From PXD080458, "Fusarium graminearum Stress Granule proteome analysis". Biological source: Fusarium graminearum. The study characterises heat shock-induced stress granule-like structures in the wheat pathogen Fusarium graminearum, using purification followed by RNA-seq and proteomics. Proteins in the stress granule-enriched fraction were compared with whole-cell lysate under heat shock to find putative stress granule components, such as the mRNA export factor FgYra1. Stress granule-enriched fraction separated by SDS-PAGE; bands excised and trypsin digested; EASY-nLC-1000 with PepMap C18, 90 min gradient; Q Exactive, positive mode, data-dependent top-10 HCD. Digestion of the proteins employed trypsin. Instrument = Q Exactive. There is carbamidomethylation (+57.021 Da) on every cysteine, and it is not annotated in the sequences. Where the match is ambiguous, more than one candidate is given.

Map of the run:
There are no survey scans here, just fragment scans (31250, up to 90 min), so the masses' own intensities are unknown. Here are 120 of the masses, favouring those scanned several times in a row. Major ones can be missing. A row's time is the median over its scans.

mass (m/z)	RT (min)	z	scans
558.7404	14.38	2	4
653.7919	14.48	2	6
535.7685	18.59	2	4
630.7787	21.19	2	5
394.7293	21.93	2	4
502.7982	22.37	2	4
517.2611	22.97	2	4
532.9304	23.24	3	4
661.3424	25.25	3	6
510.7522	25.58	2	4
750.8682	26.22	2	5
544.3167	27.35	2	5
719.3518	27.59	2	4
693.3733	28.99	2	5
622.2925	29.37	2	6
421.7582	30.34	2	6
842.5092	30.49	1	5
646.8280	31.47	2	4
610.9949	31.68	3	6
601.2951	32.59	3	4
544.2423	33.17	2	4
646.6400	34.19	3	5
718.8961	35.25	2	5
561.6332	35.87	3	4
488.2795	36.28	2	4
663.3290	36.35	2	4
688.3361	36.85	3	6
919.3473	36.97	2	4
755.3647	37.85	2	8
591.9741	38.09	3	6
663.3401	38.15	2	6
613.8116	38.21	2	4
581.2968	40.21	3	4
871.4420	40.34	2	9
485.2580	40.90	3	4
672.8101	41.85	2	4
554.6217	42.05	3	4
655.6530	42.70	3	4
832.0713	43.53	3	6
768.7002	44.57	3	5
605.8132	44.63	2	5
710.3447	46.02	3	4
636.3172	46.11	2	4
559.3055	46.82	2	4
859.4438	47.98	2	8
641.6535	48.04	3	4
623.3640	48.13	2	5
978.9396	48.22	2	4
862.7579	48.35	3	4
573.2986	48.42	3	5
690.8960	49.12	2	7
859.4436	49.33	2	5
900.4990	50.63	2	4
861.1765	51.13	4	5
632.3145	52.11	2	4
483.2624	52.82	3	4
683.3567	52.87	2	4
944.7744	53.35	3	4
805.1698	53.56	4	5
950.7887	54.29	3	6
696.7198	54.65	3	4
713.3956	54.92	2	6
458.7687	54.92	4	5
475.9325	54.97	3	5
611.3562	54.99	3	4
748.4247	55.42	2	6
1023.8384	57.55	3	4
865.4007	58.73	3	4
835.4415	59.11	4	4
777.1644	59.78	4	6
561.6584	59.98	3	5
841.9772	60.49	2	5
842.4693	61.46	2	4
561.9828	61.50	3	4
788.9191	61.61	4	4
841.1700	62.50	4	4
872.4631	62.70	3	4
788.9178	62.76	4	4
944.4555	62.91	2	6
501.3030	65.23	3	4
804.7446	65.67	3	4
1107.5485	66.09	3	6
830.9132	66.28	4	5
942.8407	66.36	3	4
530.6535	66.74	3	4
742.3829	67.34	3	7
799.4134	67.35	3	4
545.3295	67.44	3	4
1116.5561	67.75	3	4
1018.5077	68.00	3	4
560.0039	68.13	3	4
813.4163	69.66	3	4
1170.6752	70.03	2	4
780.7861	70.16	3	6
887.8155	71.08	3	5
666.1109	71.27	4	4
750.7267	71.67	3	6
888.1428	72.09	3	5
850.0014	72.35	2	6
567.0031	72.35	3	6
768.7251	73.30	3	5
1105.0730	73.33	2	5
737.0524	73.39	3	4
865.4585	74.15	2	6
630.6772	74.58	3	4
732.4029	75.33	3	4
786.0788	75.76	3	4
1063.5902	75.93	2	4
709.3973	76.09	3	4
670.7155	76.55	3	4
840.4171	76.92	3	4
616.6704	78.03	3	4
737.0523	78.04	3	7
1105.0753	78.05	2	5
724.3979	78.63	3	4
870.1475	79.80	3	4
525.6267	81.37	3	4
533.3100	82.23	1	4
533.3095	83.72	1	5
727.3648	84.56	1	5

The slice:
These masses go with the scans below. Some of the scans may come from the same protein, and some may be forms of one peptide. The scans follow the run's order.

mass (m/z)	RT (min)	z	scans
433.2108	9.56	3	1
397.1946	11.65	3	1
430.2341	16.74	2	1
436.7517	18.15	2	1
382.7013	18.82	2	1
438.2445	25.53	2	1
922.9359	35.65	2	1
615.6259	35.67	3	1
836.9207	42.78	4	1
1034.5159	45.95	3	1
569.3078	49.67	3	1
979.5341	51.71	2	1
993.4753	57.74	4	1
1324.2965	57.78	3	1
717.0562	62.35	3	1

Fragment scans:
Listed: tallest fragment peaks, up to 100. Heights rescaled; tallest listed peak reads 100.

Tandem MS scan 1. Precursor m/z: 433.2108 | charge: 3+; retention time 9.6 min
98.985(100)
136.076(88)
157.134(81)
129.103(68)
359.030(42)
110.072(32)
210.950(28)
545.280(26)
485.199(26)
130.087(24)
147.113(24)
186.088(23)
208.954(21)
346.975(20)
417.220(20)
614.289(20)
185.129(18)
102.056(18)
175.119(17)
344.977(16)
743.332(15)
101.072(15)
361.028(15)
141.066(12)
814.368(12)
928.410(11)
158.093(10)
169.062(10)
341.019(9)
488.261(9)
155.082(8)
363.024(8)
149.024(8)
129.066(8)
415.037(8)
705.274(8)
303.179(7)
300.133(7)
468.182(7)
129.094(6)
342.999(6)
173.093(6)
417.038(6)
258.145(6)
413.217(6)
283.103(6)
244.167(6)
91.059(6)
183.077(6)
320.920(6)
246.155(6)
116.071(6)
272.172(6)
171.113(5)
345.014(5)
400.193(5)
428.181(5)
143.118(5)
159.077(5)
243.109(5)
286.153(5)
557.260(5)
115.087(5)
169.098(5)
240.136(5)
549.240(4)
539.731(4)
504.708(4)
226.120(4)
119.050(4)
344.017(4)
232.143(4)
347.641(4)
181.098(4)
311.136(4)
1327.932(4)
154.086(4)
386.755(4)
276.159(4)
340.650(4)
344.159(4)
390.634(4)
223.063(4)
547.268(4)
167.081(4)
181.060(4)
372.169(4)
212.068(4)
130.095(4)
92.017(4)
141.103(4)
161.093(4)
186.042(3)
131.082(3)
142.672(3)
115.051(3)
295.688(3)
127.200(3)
Ion assignments: [(147.113, "y1 +K"), (276.159, "y2 +E"), (413.217, "y3 +H"), (614.289, "y5 +SN"), (743.332, "y6 +E"), (372.169, "y6 2+"), (814.368, "y7 +A"), (928.410, "y8 +N"), (557.260, "y10 2+ +AN"), (185.129, "b2 +AI"), (129.103, "y1-H2O"), (130.087, "y1-NH3"), (258.145, "y2-H2O"), (157.134, "a2"), (300.133, "internal ANN"), (468.182, "internal ESNH"), (102.056, "imm E"), (110.072, "imm H")]
Top candidate: AIANNAESNHEK (99%)
From: GH16 domain-containing protein (FUG_LOCUS580751, A0A4U9EJS1, Gibberella zeae)

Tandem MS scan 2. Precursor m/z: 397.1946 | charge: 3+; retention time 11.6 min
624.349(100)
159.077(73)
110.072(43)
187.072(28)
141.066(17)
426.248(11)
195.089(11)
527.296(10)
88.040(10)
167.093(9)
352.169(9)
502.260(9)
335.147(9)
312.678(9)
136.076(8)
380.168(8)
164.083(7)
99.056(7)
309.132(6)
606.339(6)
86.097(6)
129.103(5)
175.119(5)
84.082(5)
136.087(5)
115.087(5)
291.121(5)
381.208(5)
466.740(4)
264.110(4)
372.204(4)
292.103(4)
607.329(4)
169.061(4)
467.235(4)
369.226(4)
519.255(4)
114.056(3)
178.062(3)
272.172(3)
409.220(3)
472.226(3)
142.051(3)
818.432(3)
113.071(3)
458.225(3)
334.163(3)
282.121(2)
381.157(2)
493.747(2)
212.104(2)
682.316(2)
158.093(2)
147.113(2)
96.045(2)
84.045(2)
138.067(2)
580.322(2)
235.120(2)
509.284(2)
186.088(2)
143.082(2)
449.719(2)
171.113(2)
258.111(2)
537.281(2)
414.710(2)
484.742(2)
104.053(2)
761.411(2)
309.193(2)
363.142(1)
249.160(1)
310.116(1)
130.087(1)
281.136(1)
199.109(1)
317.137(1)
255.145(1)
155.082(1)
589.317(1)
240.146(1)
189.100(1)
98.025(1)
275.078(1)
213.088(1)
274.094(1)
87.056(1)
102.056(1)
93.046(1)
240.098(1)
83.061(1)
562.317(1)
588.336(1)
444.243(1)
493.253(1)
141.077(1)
Ion assignments: [(175.119, "y1 +R"), (272.172, "y2 +P"), (369.226, "y3 +P"), (426.248, "y4 +G"), (527.296, "y5 +T"), (624.349, "y6 +P"), (312.678, "y6 2+"), (761.411, "y7 +H"), (381.208, "y7 2+"), (818.432, "y8 +G"), (466.740, "y9 2+ +N"), (502.260, "y10 2+ +A"), (187.072, "b2 +DA"), (258.111, "b3 +A"), (158.093, "y1-NH3"), (255.145, "y2-NH3"), (409.220, "y4-NH3"), (509.284, "y5-H2O"), (606.339, "y6-H2O"), (607.329, "y6-NH3"), (372.204, "y7-H2O 2+"), (458.225, "y9-NH3 2+"), (493.253, "y10-H2O 2+"), (493.747, "y10-NH3 2+"), (169.061, "b2-H2O"), (240.098, "b3-H2O"), (88.040, "a1"), (159.077, "a2"), (115.087, "internal AA-CO"), (143.082, "internal AA"), (155.082, "internal GP"), (167.093, "internal GH-CO"), (171.113, "internal PT-CO"), (186.088, "internal AN"), (195.089, "internal GH"), (199.109, "internal PT"), (235.120, "internal HP"), (309.132, "internal NGH"), (380.168, "internal ANGH"), (87.056, "imm N"), (110.072, "imm H")]
Top candidate: DAANGHPTGPPR (99%)
From: t-SNARE coiled-coil homology domain-containing protein (FUG_LOCUS251640, A0A2H3GW68, Gibberella zeae)

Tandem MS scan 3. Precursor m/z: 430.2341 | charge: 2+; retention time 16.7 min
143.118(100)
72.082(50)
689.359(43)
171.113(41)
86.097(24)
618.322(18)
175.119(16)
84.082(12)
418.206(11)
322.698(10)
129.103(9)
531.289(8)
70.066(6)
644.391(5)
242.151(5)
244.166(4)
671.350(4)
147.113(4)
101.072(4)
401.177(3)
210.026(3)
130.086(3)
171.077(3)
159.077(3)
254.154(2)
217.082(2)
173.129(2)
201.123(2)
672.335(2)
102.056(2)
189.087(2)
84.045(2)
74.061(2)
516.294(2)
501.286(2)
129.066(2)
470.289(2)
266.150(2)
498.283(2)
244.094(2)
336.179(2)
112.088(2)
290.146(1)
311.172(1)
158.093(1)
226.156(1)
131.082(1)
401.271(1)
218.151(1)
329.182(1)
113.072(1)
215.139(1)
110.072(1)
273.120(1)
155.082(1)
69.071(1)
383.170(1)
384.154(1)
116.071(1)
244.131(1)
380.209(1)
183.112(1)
Ion assignments: [(175.119, "y1 +R"), (290.146, "y2 +D"), (418.206, "y3 +Q"), (531.289, "y4 +I"), (266.150, "y4 2+"), (618.322, "y5 +S"), (689.359, "y6 +A"), (171.113, "b2 +AV"), (242.151, "b3 +A"), (329.182, "b4 +S"), (158.093, "y1-NH3"), (273.120, "y2-NH3"), (401.177, "y3-NH3"), (671.350, "y6-H2O"), (672.335, "y6-NH3"), (336.179, "y6-H2O 2+"), (311.172, "b4-H2O"), (143.118, "a2"), (131.082, "internal AS-CO"), (159.077, "internal AS"), (173.129, "internal SI-CO"), (183.112, "internal SI-H2O"), (201.123, "internal SI"), (244.094, "internal QD"), (72.082, "imm V"), (84.045, "imm Q-NH3"), (86.097, "imm L/I"), (101.072, "imm Q"), (112.088, "imm R-NH3")]
Top candidate: AVASIQDR (99%)
From: t-SNARE coiled-coil homology domain-containing protein (FUG_LOCUS251640, A0A2H3GW68, Gibberella zeae)

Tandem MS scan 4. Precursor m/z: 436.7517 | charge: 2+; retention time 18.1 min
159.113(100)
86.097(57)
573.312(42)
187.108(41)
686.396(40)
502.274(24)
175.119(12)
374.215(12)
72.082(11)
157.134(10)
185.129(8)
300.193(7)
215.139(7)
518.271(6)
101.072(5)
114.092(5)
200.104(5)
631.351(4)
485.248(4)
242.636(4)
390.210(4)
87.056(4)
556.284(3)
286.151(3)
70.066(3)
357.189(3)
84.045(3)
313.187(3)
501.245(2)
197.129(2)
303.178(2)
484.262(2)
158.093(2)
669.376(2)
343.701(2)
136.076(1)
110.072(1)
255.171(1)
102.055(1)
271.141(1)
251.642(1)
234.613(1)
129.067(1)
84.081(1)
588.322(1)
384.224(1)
Ion assignments: [(175.119, "y1 +R"), (303.178, "y2 +Q"), (374.215, "y3 +A"), (502.274, "y4 +Q"), (251.642, "y4 2+"), (573.312, "y5 +A"), (686.396, "y6 +L"), (343.701, "y6 2+"), (187.108, "b2 +SV"), (300.193, "b3 +L"), (158.093, "y1-NH3"), (286.151, "y2-NH3"), (357.189, "y3-NH3"), (484.262, "y4-H2O"), (485.248, "y4-NH3"), (556.284, "y5-NH3"), (669.376, "y6-NH3"), (159.113, "a2"), (157.134, "internal LA-CO"), (185.129, "internal LA"), (200.104, "internal AQ"), (271.141, "internal AQA"), (313.187, "internal LAQ"), (384.224, "internal LAQA"), (72.082, "imm V"), (84.045, "imm Q-NH3"), (86.097, "imm L/I"), (101.072, "imm Q")]
Top candidate: SVLAQAQR (99%)
From: t-SNARE coiled-coil homology domain-containing protein (FUG_LOCUS251640, A0A2H3GW68, Gibberella zeae)

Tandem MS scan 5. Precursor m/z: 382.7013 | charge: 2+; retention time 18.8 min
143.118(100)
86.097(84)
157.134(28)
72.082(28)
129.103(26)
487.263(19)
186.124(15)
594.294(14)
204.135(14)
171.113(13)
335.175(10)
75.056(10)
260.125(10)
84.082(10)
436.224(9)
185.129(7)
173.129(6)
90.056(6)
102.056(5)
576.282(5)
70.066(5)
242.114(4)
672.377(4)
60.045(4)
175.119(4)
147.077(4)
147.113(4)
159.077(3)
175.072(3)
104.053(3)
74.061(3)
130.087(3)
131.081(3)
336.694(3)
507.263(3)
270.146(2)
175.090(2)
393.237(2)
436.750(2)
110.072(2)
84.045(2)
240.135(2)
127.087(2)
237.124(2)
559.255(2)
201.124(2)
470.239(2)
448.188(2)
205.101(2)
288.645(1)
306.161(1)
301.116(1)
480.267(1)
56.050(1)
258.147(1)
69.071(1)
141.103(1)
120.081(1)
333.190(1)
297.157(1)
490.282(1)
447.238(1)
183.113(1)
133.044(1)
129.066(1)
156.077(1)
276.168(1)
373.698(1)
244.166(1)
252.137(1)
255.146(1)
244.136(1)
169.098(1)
Ion assignments: [(147.113, "y1 +K"), (204.135, "y2 +G"), (335.175, "y3 +M"), (436.224, "y4 +T"), (507.263, "y5 +A"), (594.294, "y6 +S"), (171.113, "b2 +GI"), (258.147, "b3 +S"), (129.103, "y1-H2O"), (130.087, "y1-NH3"), (186.124, "y2-H2O"), (576.282, "y6-H2O"), (288.645, "y6-H2O 2+"), (240.135, "b3-H2O"), (143.118, "a2"), (373.698, "parent-H2O 2+"), (131.081, "internal SA-CO"), (159.077, "internal SA"), (173.129, "internal IS-CO"), (183.113, "internal IS-H2O"), (201.124, "internal IS"), (242.114, "internal SAT-H2O"), (260.125, "internal SAT"), (60.045, "imm S"), (74.061, "imm T"), (84.082, "imm K-NH3"), (86.097, "imm L/I"), (104.053, "imm M")]
Top candidate: GISATMGK (99%)
From: t-SNARE coiled-coil homology domain-containing protein (FUG_LOCUS251640, A0A2H3GW68, Gibberella zeae)

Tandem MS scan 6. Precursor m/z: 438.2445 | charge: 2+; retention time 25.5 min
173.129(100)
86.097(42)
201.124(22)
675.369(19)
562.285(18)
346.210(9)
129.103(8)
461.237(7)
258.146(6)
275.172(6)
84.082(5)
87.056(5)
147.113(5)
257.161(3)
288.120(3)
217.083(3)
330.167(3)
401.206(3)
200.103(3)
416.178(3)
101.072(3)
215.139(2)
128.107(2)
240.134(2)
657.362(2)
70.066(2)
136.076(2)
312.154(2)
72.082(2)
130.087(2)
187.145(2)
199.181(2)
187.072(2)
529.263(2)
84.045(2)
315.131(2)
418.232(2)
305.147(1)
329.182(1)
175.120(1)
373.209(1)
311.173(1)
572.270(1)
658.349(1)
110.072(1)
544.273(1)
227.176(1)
Ion assignments: [(147.113, "y1 +K"), (275.172, "y2 +Q"), (346.210, "y3 +A"), (461.237, "y4 +D"), (562.285, "y5 +T"), (675.369, "y6 +L"), (201.124, "b2 +SL"), (129.103, "y1-H2O"), (130.087, "y1-NH3"), (257.161, "y2-H2O"), (258.146, "y2-NH3"), (329.182, "y3-NH3"), (544.273, "y5-H2O"), (657.362, "y6-H2O"), (173.129, "a2"), (187.072, "internal DA"), (187.145, "internal LT-CO"), (199.181, "internal LL-CO"), (200.103, "internal AQ"), (215.139, "internal LT"), (217.083, "internal TD"), (227.176, "internal LL"), (288.120, "internal TDA"), (312.154, "internal LTD-H2O"), (315.131, "internal DAQ"), (330.167, "internal LTD"), (401.206, "internal LTDA"), (416.178, "internal TDAQ"), (84.045, "imm Q-NH3"), (84.082, "imm K-NH3"), (86.097, "imm L/I"), (101.072, "imm Q")]
Top candidate: SLLTDAQK (99%)
From: t-SNARE coiled-coil homology domain-containing protein (FUG_LOCUS251640, A0A2H3GW68, Gibberella zeae)

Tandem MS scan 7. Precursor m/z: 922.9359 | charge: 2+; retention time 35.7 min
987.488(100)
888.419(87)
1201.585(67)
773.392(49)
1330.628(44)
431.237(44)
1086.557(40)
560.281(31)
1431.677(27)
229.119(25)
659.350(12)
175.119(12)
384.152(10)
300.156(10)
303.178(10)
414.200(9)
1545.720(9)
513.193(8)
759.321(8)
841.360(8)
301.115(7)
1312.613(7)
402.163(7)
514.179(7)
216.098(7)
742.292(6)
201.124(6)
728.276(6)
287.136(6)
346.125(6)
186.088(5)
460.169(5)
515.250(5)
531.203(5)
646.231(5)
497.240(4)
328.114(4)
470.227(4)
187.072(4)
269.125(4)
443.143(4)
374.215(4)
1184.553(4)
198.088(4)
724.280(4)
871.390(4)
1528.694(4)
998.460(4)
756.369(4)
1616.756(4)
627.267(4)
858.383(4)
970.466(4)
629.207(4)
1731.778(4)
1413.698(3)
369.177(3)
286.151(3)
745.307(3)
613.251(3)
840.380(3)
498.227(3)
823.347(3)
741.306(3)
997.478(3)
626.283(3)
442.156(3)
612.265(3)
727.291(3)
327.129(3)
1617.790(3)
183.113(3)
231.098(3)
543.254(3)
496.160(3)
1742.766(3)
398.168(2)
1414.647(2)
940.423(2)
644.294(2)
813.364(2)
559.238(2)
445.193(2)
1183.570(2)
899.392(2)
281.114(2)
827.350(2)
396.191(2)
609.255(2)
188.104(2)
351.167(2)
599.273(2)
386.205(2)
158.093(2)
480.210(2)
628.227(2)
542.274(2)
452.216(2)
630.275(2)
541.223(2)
Ion assignments: [(175.119, "y1 +R"), (303.178, "y2 +Q"), (374.215, "y3 +A"), (431.237, "y4 +G"), (560.281, "y5 +E"), (659.350, "y6 +V"), (773.392, "y7 +N"), (888.419, "y8 +D"), (987.488, "y9 +V"), (1086.557, "y10 +V"), (1201.585, "y11 +D"), (1330.628, "y12 +E"), (1431.677, "y13 +T"), (1545.720, "y14 +N"), (1616.756, "y15 +A"), (1731.778, "y16 +D"), (229.119, "b2 +ID"), (300.156, "b3 +A"), (414.200, "b4 +N"), (515.250, "b5 +T"), (644.294, "b6 +E"), (759.321, "b7 +D"), (858.383, "b8 +V"), (1414.647, "b13"), (158.093, "y1-NH3"), (286.151, "y2-NH3"), (542.274, "y5-H2O"), (543.254, "y5-NH3"), (756.369, "y7-NH3"), (871.390, "y8-NH3"), (970.466, "y9-NH3"), (1183.570, "y11-H2O"), (1184.553, "y11-NH3"), (1312.613, "y12-H2O"), (1528.694, "y14-NH3"), (396.191, "b4-H2O"), (497.240, "b5-H2O"), (626.283, "b6-H2O"), (627.267, "b6-NH3"), (741.306, "b7-H2O"), (742.292, "b7-NH3"), (840.380, "b8-H2O"), (841.360, "b8-NH3"), (940.423, "b9-NH3"), (201.124, "a2"), (386.205, "a4"), (186.088, "internal AN"), (187.072, "internal DA"), (188.104, "internal NT-CO"), (198.088, "internal NT-H2O"), (216.098, "internal NT"), (231.098, "internal TE"), (269.125, "internal ANT-H2O"), (287.136, "internal ANT"), (301.115, "internal DAN"), (328.114, "internal TED-H2O"), (346.125, "internal TED"), (402.163, "internal DANT"), (445.193, "internal TEDV"), (460.169, "internal NTED")]
Top candidate: IDANTEDVVDNVEGAQR (99%)
From: t-SNARE coiled-coil homology domain-containing protein (FUG_LOCUS251640, A0A2H3GW68, Gibberella zeae)

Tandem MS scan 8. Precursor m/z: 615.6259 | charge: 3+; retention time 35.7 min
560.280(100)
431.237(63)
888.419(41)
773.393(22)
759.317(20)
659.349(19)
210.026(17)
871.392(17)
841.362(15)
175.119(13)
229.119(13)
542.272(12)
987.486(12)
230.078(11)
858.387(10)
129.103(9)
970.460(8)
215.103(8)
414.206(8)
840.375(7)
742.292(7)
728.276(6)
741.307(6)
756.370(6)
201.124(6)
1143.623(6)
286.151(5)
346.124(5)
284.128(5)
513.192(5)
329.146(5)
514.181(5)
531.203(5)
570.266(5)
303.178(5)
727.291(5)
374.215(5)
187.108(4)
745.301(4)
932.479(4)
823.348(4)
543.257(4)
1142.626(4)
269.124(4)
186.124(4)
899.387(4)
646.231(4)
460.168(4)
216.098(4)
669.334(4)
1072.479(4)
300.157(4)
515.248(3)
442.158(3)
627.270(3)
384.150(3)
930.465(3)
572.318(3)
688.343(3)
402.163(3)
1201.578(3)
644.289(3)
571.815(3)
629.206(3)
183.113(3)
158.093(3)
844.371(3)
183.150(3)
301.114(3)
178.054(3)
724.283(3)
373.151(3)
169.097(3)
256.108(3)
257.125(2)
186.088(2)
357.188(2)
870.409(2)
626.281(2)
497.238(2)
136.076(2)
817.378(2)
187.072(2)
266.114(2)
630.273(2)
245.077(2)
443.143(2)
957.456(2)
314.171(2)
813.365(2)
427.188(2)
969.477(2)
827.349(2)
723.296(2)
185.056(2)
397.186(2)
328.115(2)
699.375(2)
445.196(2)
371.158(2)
The same neutral mass as scan 7, at another charge and at about the same time. Shared peaks include that scan's y3, y4, y5, y6, y7, y8, y9 and y11.
Ion assignments: [(175.119, "y1 +R"), (303.178, "y2 +Q"), (374.215, "y3 +A"), (431.237, "y4 +G"), (560.280, "y5 +E"), (659.349, "y6 +V"), (773.393, "y7 +N"), (888.419, "y8 +D"), (987.486, "y9 +V"), (1201.578, "y11 +DV"), (229.119, "b2 +ID"), (300.157, "b3 +A"), (515.248, "b5 +NT"), (644.289, "b6 +E"), (759.317, "b7 +D"), (858.387, "b8 +V"), (957.456, "b9 +V"), (1072.479, "b10 +D"), (158.093, "y1-NH3"), (286.151, "y2-NH3"), (357.188, "y3-NH3"), (542.272, "y5-H2O"), (543.257, "y5-NH3"), (756.370, "y7-NH3"), (870.409, "y8-H2O"), (871.392, "y8-NH3"), (969.477, "y9-H2O"), (970.460, "y9-NH3"), (497.238, "b5-H2O"), (626.281, "b6-H2O"), (627.270, "b6-NH3"), (741.307, "b7-H2O"), (742.292, "b7-NH3"), (840.375, "b8-H2O"), (841.362, "b8-NH3"), (201.124, "a2"), (186.088, "internal AN"), (187.072, "internal DA"), (187.108, "internal DV-CO"), (215.103, "internal DV"), (216.098, "internal NT"), (230.078, "internal DN"), (245.077, "internal ED"), (257.125, "internal GAQ"), (301.114, "internal DAN"), (314.171, "internal DVV"), (328.115, "internal TED-H2O"), (329.146, "internal VDN"), (346.124, "internal TED"), (402.163, "internal DANT"), (445.196, "internal TEDV"), (460.168, "internal NTED")]
Top candidate: IDANTEDVVDNVEGAQR (99%)
From: t-SNARE coiled-coil homology domain-containing protein (FUG_LOCUS251640, A0A2H3GW68, Gibberella zeae)

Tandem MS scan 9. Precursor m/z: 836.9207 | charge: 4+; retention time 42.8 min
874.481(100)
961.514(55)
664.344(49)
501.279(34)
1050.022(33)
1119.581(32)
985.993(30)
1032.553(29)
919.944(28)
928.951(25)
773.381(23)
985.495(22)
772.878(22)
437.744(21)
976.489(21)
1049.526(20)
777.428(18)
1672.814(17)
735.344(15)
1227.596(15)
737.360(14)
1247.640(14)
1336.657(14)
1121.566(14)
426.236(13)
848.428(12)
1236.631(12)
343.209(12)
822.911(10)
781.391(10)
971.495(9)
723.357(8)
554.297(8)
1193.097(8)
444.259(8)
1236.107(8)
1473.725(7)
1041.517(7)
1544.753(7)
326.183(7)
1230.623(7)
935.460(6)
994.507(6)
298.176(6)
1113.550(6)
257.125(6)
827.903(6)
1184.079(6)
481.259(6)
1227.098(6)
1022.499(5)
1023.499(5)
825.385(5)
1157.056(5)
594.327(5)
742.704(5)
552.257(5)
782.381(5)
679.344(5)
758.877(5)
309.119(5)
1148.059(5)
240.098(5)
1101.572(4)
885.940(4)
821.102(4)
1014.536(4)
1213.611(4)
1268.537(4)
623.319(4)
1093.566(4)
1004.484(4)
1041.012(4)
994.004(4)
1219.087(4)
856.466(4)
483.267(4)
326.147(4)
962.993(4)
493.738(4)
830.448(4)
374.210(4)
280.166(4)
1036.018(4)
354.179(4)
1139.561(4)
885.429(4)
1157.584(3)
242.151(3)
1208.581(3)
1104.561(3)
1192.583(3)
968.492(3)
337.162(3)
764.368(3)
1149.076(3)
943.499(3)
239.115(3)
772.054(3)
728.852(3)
Ion assignments: [(343.209, "y3 +PAR"), (444.259, "y4 +T"), (501.279, "y5 +G"), (664.344, "y6 +Y"), (777.428, "y7 +L"), (874.481, "y8 +P"), (437.744, "y8 2+"), (961.514, "y9 +S"), (481.259, "y9 2+"), (1032.553, "y10 +A"), (1119.581, "y11 +S"), (1247.640, "y12 +Q"), (735.344, "b6"), (848.428, "b7 +I"), (935.460, "b8 +S"), (1022.499, "b9 +S"), (1121.566, "b10 +V"), (1208.581, "b11 +S"), (1336.657, "b12 +Q"), (1473.725, "b13 +H"), (737.360, "b13 2+"), (1544.753, "b14 +A"), (772.878, "b14 2+"), (1672.814, "b15 +Q"), (885.429, "b16 2+ +P"), (928.951, "b17 2+ +S"), (985.495, "b18 2+ +I"), (1049.526, "b19 2+ +Q"), (1113.550, "b20 2+ +Q"), (742.704, "b20 3+"), (1157.056, "b21 2+ +S"), (1192.583, "b22 2+ +A"), (1236.107, "b23 2+ +S"), (326.183, "y3-NH3"), (483.267, "y5-H2O"), (856.466, "y8-H2O"), (943.499, "y9-H2O"), (1014.536, "y10-H2O"), (1101.572, "y11-H2O"), (1230.623, "y12-NH3"), (679.344, "y13-H2O 2+"), (1004.484, "b9-H2O"), (728.852, "b13-NH3 2+"), (764.368, "b14-NH3 2+"), (827.903, "b15-H2O 2+"), (919.944, "b17-H2O 2+"), (976.489, "b18-H2O 2+"), (1041.012, "b19-NH3 2+"), (1148.059, "b21-H2O 2+"), (1184.079, "b22-NH3 2+"), (1227.098, "b23-H2O 2+"), (1227.596, "b23-NH3 2+"), (1093.566, "a10"), (242.151, "internal IQ"), (257.125, "internal QQ"), (280.166, "internal PSI-H2O"), (298.176, "internal PSI"), (337.162, "internal QHA"), (374.210, "internal PLY"), (426.236, "internal QPSI"), (554.297, "internal PSIQQ"), (773.381, "b14 2+ M+1"), (985.993, "b18 2+ M+1"), (1023.499, "b9 M+1"), (1041.517, "b19-NH3 2+ M+1"), (1050.022, "b19 2+ M+1")]
Top candidate: SRTENFISSVSQHAQPSIQQSASPLYGTPAR (99%)
From: t-SNARE coiled-coil homology domain-containing protein (FUG_LOCUS251640, A0A2H3GW68, Gibberella zeae)

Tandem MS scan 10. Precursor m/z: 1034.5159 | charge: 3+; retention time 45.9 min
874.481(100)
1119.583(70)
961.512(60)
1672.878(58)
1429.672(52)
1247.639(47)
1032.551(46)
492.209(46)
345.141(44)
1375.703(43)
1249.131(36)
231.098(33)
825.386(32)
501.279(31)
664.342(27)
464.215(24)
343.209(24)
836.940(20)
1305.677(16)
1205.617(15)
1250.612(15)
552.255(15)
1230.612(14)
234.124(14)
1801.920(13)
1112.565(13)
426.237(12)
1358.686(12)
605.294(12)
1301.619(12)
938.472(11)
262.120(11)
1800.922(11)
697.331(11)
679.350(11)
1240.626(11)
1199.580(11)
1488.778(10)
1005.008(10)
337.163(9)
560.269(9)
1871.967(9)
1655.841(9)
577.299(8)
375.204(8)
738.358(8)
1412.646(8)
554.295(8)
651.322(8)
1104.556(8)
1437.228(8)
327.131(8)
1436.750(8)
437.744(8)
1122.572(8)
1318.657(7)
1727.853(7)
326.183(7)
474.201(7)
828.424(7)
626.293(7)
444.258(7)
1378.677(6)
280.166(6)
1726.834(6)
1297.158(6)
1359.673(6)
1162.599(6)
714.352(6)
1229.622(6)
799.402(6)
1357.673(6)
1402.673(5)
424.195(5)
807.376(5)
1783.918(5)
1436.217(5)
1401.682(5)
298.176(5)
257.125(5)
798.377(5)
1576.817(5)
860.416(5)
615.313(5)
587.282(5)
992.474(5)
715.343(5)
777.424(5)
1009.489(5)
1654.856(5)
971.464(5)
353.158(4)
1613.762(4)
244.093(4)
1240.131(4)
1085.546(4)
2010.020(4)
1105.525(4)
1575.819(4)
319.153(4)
Compared with scan 9, this peptide measures about 243.13 Da lighter. Shared peaks include scan 9's y6, y7, y8, y8 2+, y9, y10, y11 and y12. Moved by the same mass, divided by the ion's charge: that scan's b6 to 492.209 (b4 here), b7 to 605.294 (b5 here), b14 to 1301.619 (b12 here), b15 to 1429.672 (b13 here), b17 2+ to 807.376 (b15 2+ here).
Ion assignments: [(343.209, "y3 +PAR"), (444.258, "y4 +T"), (501.279, "y5 +G"), (664.342, "y6 +Y"), (777.424, "y7 +L"), (874.481, "y8 +P"), (437.744, "y8 2+"), (961.512, "y9 +S"), (1032.551, "y10 +A"), (1119.583, "y11 +S"), (1247.639, "y12 +Q"), (1375.703, "y13 +Q"), (1488.778, "y14 +I"), (1575.819, "y15 +S"), (1672.878, "y16 +P"), (836.940, "y16 2+"), (1800.922, "y17 +Q"), (1871.967, "y18 +A"), (1005.008, "y19 2+ +H"), (1112.565, "y21 2+ +SQ"), (1205.617, "y23 2+ +SV"), (1249.131, "y24 2+ +S"), (1305.677, "y25 2+ +I"), (1436.217, "y27 2+ +NF"), (231.098, "b2 +TE"), (345.141, "b3 +N"), (492.209, "b4 +F"), (605.294, "b5 +I"), (1301.619, "b12"), (1429.672, "b13 +Q"), (715.343, "b13 2+"), (1613.762, "b15 +PS"), (807.376, "b15 2+"), (1726.834, "b16 +I"), (326.183, "y3-NH3"), (1229.622, "y12-H2O"), (1230.612, "y12-NH3"), (615.313, "y12-H2O 2+"), (1358.686, "y13-NH3"), (679.350, "y13-H2O 2+"), (1654.856, "y16-H2O"), (1655.841, "y16-NH3"), (828.424, "y16-NH3 2+"), (1783.918, "y17-NH3"), (1240.131, "y24-H2O 2+"), (1240.626, "y24-NH3 2+"), (1297.158, "y25-NH3 2+"), (327.131, "b3-H2O"), (474.201, "b4-H2O"), (587.282, "b5-H2O"), (860.416, "b8-H2O"), (1412.646, "b13-NH3"), (798.377, "b15-H2O 2+"), (1105.525, "b21-H2O 2+"), (464.215, "a4"), (577.299, "a5"), (1401.682, "a13"), (234.124, "internal NF-CO"), (244.093, "internal EN"), (257.125, "internal QQ"), (262.120, "internal NF"), (280.166, "internal PSI-H2O"), (298.176, "internal PSI"), (337.163, "internal QHA"), (353.158, "internal SQH"), (375.204, "internal NFI"), (424.195, "internal SQHA"), (426.237, "internal QPSI"), (554.295, "internal PSIQQ"), (1576.817, "y15 M+1"), (1801.920, "y17 M+1")]
Top candidate: TENFISSVSQHAQPSIQQSASPLYGTPAR (99%)
From: t-SNARE coiled-coil homology domain-containing protein (FUG_LOCUS251640, A0A2H3GW68, Gibberella zeae)

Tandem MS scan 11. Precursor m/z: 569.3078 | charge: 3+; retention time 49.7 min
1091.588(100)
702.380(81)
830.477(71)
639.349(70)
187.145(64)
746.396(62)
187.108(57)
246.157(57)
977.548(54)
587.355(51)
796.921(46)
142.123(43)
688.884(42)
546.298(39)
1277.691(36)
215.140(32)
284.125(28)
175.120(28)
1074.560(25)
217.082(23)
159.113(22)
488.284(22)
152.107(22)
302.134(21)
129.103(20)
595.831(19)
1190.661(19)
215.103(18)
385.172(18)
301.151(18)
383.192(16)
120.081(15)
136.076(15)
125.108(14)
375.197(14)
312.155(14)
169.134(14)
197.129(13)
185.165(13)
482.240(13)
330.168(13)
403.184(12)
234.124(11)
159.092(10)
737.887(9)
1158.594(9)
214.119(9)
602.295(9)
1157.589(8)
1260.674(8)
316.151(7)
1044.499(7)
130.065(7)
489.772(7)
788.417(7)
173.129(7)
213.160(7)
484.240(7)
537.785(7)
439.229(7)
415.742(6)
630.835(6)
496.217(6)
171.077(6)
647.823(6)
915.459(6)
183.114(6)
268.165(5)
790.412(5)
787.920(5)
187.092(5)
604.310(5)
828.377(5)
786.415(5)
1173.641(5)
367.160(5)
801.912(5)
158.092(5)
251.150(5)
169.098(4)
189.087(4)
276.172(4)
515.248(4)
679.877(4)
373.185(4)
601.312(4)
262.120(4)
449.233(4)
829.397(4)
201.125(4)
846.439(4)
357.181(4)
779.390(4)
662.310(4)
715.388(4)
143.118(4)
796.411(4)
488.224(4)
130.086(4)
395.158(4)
Ion assignments: [(175.120, "y1 +R"), (246.157, "y2 +A"), (375.197, "y3 +E"), (488.284, "y4 +L"), (587.355, "y5 +V"), (702.380, "y6 +D"), (830.477, "y7 +K"), (415.742, "y7 2+"), (977.548, "y8 +F"), (1091.588, "y9 +N"), (546.298, "y9 2+"), (1190.661, "y10 +V"), (595.831, "y10 2+"), (1277.691, "y11 +S"), (639.349, "y11 2+"), (688.884, "y12 2+ +V"), (746.396, "y13 2+ +D"), (796.921, "y14 2+ +T"), (215.140, "b2 +LT"), (330.168, "b3 +D"), (158.092, "y1-NH3"), (1074.560, "y9-NH3"), (537.785, "y9-NH3 2+"), (1173.641, "y10-NH3"), (1260.674, "y11-NH3"), (630.835, "y11-NH3 2+"), (679.877, "y12-H2O 2+"), (737.887, "y13-NH3 2+"), (787.920, "y14-H2O 2+"), (197.129, "b2-H2O"), (312.155, "b3-H2O"), (601.312, "b11-NH3 2+"), (187.145, "a2"), (159.113, "internal VS-CO"), (169.098, "internal VS-H2O"), (185.165, "internal VL-CO"), (187.108, "internal VS"), (189.087, "internal TD-CO"), (213.160, "internal VL"), (214.119, "internal VN"), (215.103, "internal DV"), (217.082, "internal TD"), (234.124, "internal NF-CO"), (262.120, "internal NF"), (276.172, "internal FK"), (284.125, "internal DVS-H2O"), (301.151, "internal SVN"), (302.134, "internal DVS"), (316.151, "internal TDV"), (403.184, "internal TDVS"), (120.081, "imm F"), (788.417, "y14-H2O 2+ M+1")]
Top candidate: LTDVSVNFKDVLEAR (99%)
From: t-SNARE coiled-coil homology domain-containing protein (FUG_LOCUS251640, A0A2H3GW68, Gibberella zeae)

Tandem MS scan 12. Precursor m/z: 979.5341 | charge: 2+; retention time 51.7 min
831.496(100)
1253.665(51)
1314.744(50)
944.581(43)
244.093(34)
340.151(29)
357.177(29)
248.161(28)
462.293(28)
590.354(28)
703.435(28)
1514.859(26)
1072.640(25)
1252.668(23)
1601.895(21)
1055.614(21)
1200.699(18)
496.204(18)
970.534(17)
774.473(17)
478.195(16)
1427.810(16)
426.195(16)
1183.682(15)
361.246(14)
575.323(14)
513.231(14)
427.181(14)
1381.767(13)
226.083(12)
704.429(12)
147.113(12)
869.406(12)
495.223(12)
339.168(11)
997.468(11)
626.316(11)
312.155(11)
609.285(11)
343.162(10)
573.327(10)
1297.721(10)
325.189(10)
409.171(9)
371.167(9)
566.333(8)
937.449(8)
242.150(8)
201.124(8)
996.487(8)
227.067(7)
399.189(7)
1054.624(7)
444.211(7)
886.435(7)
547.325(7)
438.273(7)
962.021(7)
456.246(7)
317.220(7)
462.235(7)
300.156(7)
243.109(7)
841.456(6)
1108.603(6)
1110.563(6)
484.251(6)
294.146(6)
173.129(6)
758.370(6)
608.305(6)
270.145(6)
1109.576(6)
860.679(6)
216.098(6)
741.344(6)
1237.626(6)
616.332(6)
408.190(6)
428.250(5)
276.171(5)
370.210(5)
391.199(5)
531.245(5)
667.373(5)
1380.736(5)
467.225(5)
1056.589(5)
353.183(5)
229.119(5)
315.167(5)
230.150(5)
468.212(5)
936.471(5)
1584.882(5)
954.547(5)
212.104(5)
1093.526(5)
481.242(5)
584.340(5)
Ion assignments: [(147.113, "y1 +K"), (248.161, "y2 +T"), (361.246, "y3 +I"), (462.293, "y4 +T"), (590.354, "y5 +Q"), (703.435, "y6 +L"), (774.473, "y7 +A"), (831.496, "y8 +G"), (944.581, "y9 +I"), (1072.640, "y10 +Q"), (1200.699, "y11 +Q"), (1314.744, "y12 +N"), (1514.859, "y14 +SL"), (1601.895, "y15 +S"), (244.093, "b2 +QD"), (357.177, "b3 +L"), (444.211, "b4 +S"), (531.245, "b5 +S"), (758.370, "b7 +LN"), (886.435, "b8 +Q"), (230.150, "y2-H2O"), (573.327, "y5-NH3"), (1054.624, "y10-H2O"), (1055.614, "y10-NH3"), (1183.682, "y11-NH3"), (1297.721, "y12-NH3"), (226.083, "b2-H2O"), (227.067, "b2-NH3"), (339.168, "b3-H2O"), (340.151, "b3-NH3"), (426.195, "b4-H2O"), (427.181, "b4-NH3"), (513.231, "b5-H2O"), (626.316, "b6-H2O"), (741.344, "b7-NH3"), (869.406, "b8-NH3"), (996.487, "b9-H2O"), (997.468, "b9-NH3"), (1237.626, "b12-H2O"), (216.098, "a2"), (970.534, "parent-H2O 2+"), (173.129, "internal LS-CO"), (201.124, "internal LS"), (229.119, "internal DL"), (242.150, "internal QI"), (243.109, "internal NQ"), (315.167, "internal SLN"), (370.210, "internal QQI"), (371.167, "internal NQQ"), (484.251, "internal LNQQ")]
Top candidate: QDLSSLNQQIGALQTITK (99%)
From: t-SNARE coiled-coil homology domain-containing protein (FUG_LOCUS251640, A0A2H3GW68, Gibberella zeae)

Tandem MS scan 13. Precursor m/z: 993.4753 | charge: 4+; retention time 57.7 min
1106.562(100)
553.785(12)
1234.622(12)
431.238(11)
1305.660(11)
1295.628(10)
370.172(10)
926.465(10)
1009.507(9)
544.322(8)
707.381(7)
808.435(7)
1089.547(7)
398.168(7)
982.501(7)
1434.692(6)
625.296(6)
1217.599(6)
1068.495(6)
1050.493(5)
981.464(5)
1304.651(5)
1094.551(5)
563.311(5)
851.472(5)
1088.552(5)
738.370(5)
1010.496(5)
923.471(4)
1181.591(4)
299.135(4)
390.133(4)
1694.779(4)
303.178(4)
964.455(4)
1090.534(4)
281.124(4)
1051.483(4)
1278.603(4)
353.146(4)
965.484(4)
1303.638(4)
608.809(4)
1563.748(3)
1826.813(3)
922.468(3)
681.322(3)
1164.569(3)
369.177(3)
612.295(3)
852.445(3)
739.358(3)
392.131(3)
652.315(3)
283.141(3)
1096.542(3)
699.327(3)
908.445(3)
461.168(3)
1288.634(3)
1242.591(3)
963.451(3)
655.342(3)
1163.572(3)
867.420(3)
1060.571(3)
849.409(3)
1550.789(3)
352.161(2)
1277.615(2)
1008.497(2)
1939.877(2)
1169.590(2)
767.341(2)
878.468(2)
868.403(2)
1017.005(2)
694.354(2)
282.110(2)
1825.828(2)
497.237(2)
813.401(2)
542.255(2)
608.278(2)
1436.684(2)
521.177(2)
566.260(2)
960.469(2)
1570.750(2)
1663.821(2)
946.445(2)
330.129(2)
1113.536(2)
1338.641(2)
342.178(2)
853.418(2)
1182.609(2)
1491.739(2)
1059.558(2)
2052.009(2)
Ion assignments: [(303.178, "y2 +QR"), (431.238, "y3 +Q"), (544.322, "y4 +I"), (707.381, "y5 +Y"), (808.435, "y6 +T"), (922.468, "y7 +N"), (1009.507, "y8 +S"), (1106.562, "y9 +P"), (553.785, "y9 2+"), (1234.622, "y10 +Q"), (1305.660, "y11 +A"), (1434.692, "y12 +E"), (1563.748, "y13 +E"), (1694.779, "y14 +M"), (1825.828, "y15 +M"), (2052.009, "y17 +LL"), (1090.534, "y18 2+ +Q"), (1338.641, "y23 2+"), (299.135, "b3 +NSP"), (370.172, "b4 +A"), (652.315, "b7 +PGQ"), (767.341, "b8 +D"), (981.464, "b10 +TL"), (1068.495, "b11 +S"), (1181.591, "b12 +L"), (1295.628, "b13 +N"), (1491.739, "b15 +PV"), (1663.821, "b17 +GD"), (1088.552, "y9-H2O"), (1089.547, "y9-NH3"), (1217.599, "y10-NH3"), (608.809, "y10-H2O 2+"), (1288.634, "y11-NH3"), (281.124, "b3-H2O"), (282.110, "b3-NH3"), (352.161, "b4-H2O"), (353.146, "b4-NH3"), (963.451, "b10-H2O"), (964.455, "b10-NH3"), (1050.493, "b11-H2O"), (1051.483, "b11-NH3"), (1163.572, "b12-H2O"), (1164.569, "b12-NH3"), (1277.615, "b13-H2O"), (1278.603, "b13-NH3"), (342.178, "a4"), (283.141, "internal PGQ"), (330.129, "internal EEA"), (369.177, "internal PVGD"), (390.133, "internal MEE"), (392.131, "internal MME"), (398.168, "internal PGQD"), (497.237, "internal PVGDQ"), (521.177, "internal MMEE"), (566.260, "internal PAPGQD"), (625.296, "internal PVGDQQ")]
Top candidate: NSPAPGQDTLSLNPVGDQQLLMMEEAQPSNTYIQQR (99%)
From: t-SNARE coiled-coil homology domain-containing protein (FUG_LOCUS251640, A0A2H3GW68, Gibberella zeae)

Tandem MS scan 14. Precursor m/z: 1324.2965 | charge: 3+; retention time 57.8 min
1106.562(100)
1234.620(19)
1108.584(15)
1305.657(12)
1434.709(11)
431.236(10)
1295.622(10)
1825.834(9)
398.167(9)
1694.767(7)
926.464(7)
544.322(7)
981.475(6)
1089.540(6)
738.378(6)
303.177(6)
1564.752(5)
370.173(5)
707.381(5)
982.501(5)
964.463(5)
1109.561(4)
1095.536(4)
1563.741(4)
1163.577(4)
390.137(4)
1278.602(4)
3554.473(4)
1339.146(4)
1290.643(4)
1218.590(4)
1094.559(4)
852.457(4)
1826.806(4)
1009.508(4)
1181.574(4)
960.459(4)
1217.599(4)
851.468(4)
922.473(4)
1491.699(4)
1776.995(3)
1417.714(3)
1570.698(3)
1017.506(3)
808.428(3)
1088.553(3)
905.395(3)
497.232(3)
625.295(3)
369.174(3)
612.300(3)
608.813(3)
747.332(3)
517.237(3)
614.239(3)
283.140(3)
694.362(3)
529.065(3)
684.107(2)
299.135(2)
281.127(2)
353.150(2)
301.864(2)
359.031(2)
The same neutral mass as scan 13, in a different charge state and at about the same time. Shared peaks include scan 13's y8, y9, y10, y11, y12, y13, y14 and y15.
Ion assignments: [(303.177, "y2 +QR"), (431.236, "y3 +Q"), (544.322, "y4 +I"), (707.381, "y5 +Y"), (808.428, "y6 +T"), (922.473, "y7 +N"), (1009.508, "y8 +S"), (1106.562, "y9 +P"), (1234.620, "y10 +Q"), (1305.657, "y11 +A"), (1434.709, "y12 +E"), (1563.741, "y13 +E"), (1694.767, "y14 +M"), (1825.834, "y15 +M"), (299.135, "b3 +NSP"), (370.173, "b4 +A"), (981.475, "b10"), (1181.574, "b12 +SL"), (1295.622, "b13 +N"), (1088.553, "y9-H2O"), (1089.540, "y9-NH3"), (1217.599, "y10-NH3"), (608.813, "y10-H2O 2+"), (1017.506, "y17-H2O 2+"), (281.127, "b3-H2O"), (353.150, "b4-NH3"), (1163.577, "b12-H2O"), (1278.602, "b13-NH3"), (283.140, "internal PGQ"), (390.137, "internal MEE"), (398.167, "internal PGQD"), (612.300, "internal PGQDTL"), (625.295, "internal PVGDQQ"), (1564.752, "y13 M+1")]
Top candidate: NSPAPGQDTLSLNPVGDQQLLMMEEAQPSNTYIQQR (99%)
From: t-SNARE coiled-coil homology domain-containing protein (FUG_LOCUS251640, A0A2H3GW68, Gibberella zeae)

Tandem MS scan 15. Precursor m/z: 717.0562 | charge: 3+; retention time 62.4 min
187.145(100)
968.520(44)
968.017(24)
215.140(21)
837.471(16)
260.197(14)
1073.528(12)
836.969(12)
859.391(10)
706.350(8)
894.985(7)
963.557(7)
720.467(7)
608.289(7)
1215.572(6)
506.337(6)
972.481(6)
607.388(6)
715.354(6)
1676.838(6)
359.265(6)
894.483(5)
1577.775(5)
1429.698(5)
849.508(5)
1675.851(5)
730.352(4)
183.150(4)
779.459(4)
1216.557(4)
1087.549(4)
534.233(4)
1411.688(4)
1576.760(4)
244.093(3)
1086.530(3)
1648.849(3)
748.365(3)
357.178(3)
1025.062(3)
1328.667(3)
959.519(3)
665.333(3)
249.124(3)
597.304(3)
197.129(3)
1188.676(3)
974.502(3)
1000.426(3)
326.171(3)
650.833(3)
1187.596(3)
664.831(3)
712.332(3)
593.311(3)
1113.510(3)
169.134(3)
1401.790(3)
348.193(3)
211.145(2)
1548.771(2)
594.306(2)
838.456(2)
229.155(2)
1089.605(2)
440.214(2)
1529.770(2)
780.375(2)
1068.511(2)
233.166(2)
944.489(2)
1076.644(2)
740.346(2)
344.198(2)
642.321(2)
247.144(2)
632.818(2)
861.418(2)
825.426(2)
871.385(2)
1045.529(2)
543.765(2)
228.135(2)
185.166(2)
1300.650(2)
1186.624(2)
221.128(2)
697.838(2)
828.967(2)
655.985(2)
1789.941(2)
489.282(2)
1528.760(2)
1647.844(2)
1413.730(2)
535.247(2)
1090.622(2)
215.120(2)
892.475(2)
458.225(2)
Ion assignments: [(260.197, "y2 +IK"), (359.265, "y3 +V"), (506.337, "y4 +F"), (607.388, "y5 +T"), (720.467, "y6 +L"), (849.508, "y7 +E"), (963.557, "y8 +N"), (1076.644, "y9 +I"), (1401.790, "y12 +PVE"), (779.459, "y13 2+ +R"), (836.969, "y14 2+ +D"), (894.483, "y15 2+ +D"), (968.017, "y16 2+ +F"), (215.140, "b2 +TL"), (748.365, "b6"), (944.489, "b8 +PV"), (1073.528, "b9 +E"), (1186.624, "b10 +I"), (1300.650, "b11 +N"), (650.833, "b11 2+"), (1429.698, "b12 +E"), (715.354, "b12 2+"), (197.129, "b2-H2O"), (344.198, "b3-H2O"), (730.352, "b6-H2O"), (642.321, "b11-NH3 2+"), (1411.688, "b12-H2O"), (706.350, "b12-H2O 2+"), (187.145, "a2"), (1045.529, "a9"), (221.128, "internal TF-CO"), (228.135, "internal IN"), (244.093, "internal NE"), (247.144, "internal FV"), (249.124, "internal TF"), (326.171, "internal PVE"), (348.193, "internal TFV"), (357.178, "internal EIN"), (458.225, "internal NELT"), (534.233, "internal FDDR"), (837.471, "y14 2+ M+1"), (894.985, "y15 2+ M+1"), (968.520, "y16 2+ M+1")]
Top candidate: TLFDDRPVEINELTFVIK (99%)
From: t-SNARE coiled-coil homology domain-containing protein (FUG_LOCUS251640, A0A2H3GW68, Gibberella zeae)

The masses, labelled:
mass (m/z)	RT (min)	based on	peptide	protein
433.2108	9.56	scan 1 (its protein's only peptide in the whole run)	AIANNAESNHEK	GH16 domain-containing protein (A0A4U9EJS1) (rests on one peptide)
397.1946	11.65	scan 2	DAANGHPTGPPR	t-SNARE coiled-coil homology domain-containing protein (A0A2H3GW68)
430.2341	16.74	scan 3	AVASIQDR	t-SNARE coiled-coil homology domain-containing protein (A0A2H3GW68)
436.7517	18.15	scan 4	SVLAQAQR	t-SNARE coiled-coil homology domain-containing protein (A0A2H3GW68)
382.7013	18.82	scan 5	GISATMGK	t-SNARE coiled-coil homology domain-containing protein (A0A2H3GW68)
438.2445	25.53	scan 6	SLLTDAQK	t-SNARE coiled-coil homology domain-containing protein (A0A2H3GW68)
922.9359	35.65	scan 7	IDANTEDVVDNVEGAQR	t-SNARE coiled-coil homology domain-containing protein (A0A2H3GW68)
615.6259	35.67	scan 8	IDANTEDVVDNVEGAQR	t-SNARE coiled-coil homology domain-containing protein (A0A2H3GW68)
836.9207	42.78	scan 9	SRTENFISSVSQHAQPSIQQSASPLYGTPAR	t-SNARE coiled-coil homology domain-containing protein (A0A2H3GW68)
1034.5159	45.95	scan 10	TENFISSVSQHAQPSIQQSASPLYGTPAR	t-SNARE coiled-coil homology domain-containing protein (A0A2H3GW68)
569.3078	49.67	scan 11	LTDVSVNFKDVLEAR	t-SNARE coiled-coil homology domain-containing protein (A0A2H3GW68)
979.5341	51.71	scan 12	QDLSSLNQQIGALQTITK	t-SNARE coiled-coil homology domain-containing protein (A0A2H3GW68)
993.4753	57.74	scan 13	NSPAPGQDTLSLNPVGDQQLLMMEEAQPSNTYIQQR	t-SNARE coiled-coil homology domain-containing protein (A0A2H3GW68)
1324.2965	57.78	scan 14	NSPAPGQDTLSLNPVGDQQLLMMEEAQPSNTYIQQR	t-SNARE coiled-coil homology domain-containing protein (A0A2H3GW68)
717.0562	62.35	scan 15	TLFDDRPVEINELTFVIK	t-SNARE coiled-coil homology domain-containing protein (A0A2H3GW68)

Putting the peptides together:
- Scans 2, 3, 4, 5, 6, 7, 8, 9, 10, 11, 12, 13, 14 and 15: 12 peptides of t-SNARE coiled-coil homology domain-containing protein (FUG_LOCUS251640, A0A2H3GW68, Gibberella zeae). These scans cover residues 2-9, 15-22, 35-54, 68-75, 87-122, 146-160, 169-235 and 270-286 of its 321 residues.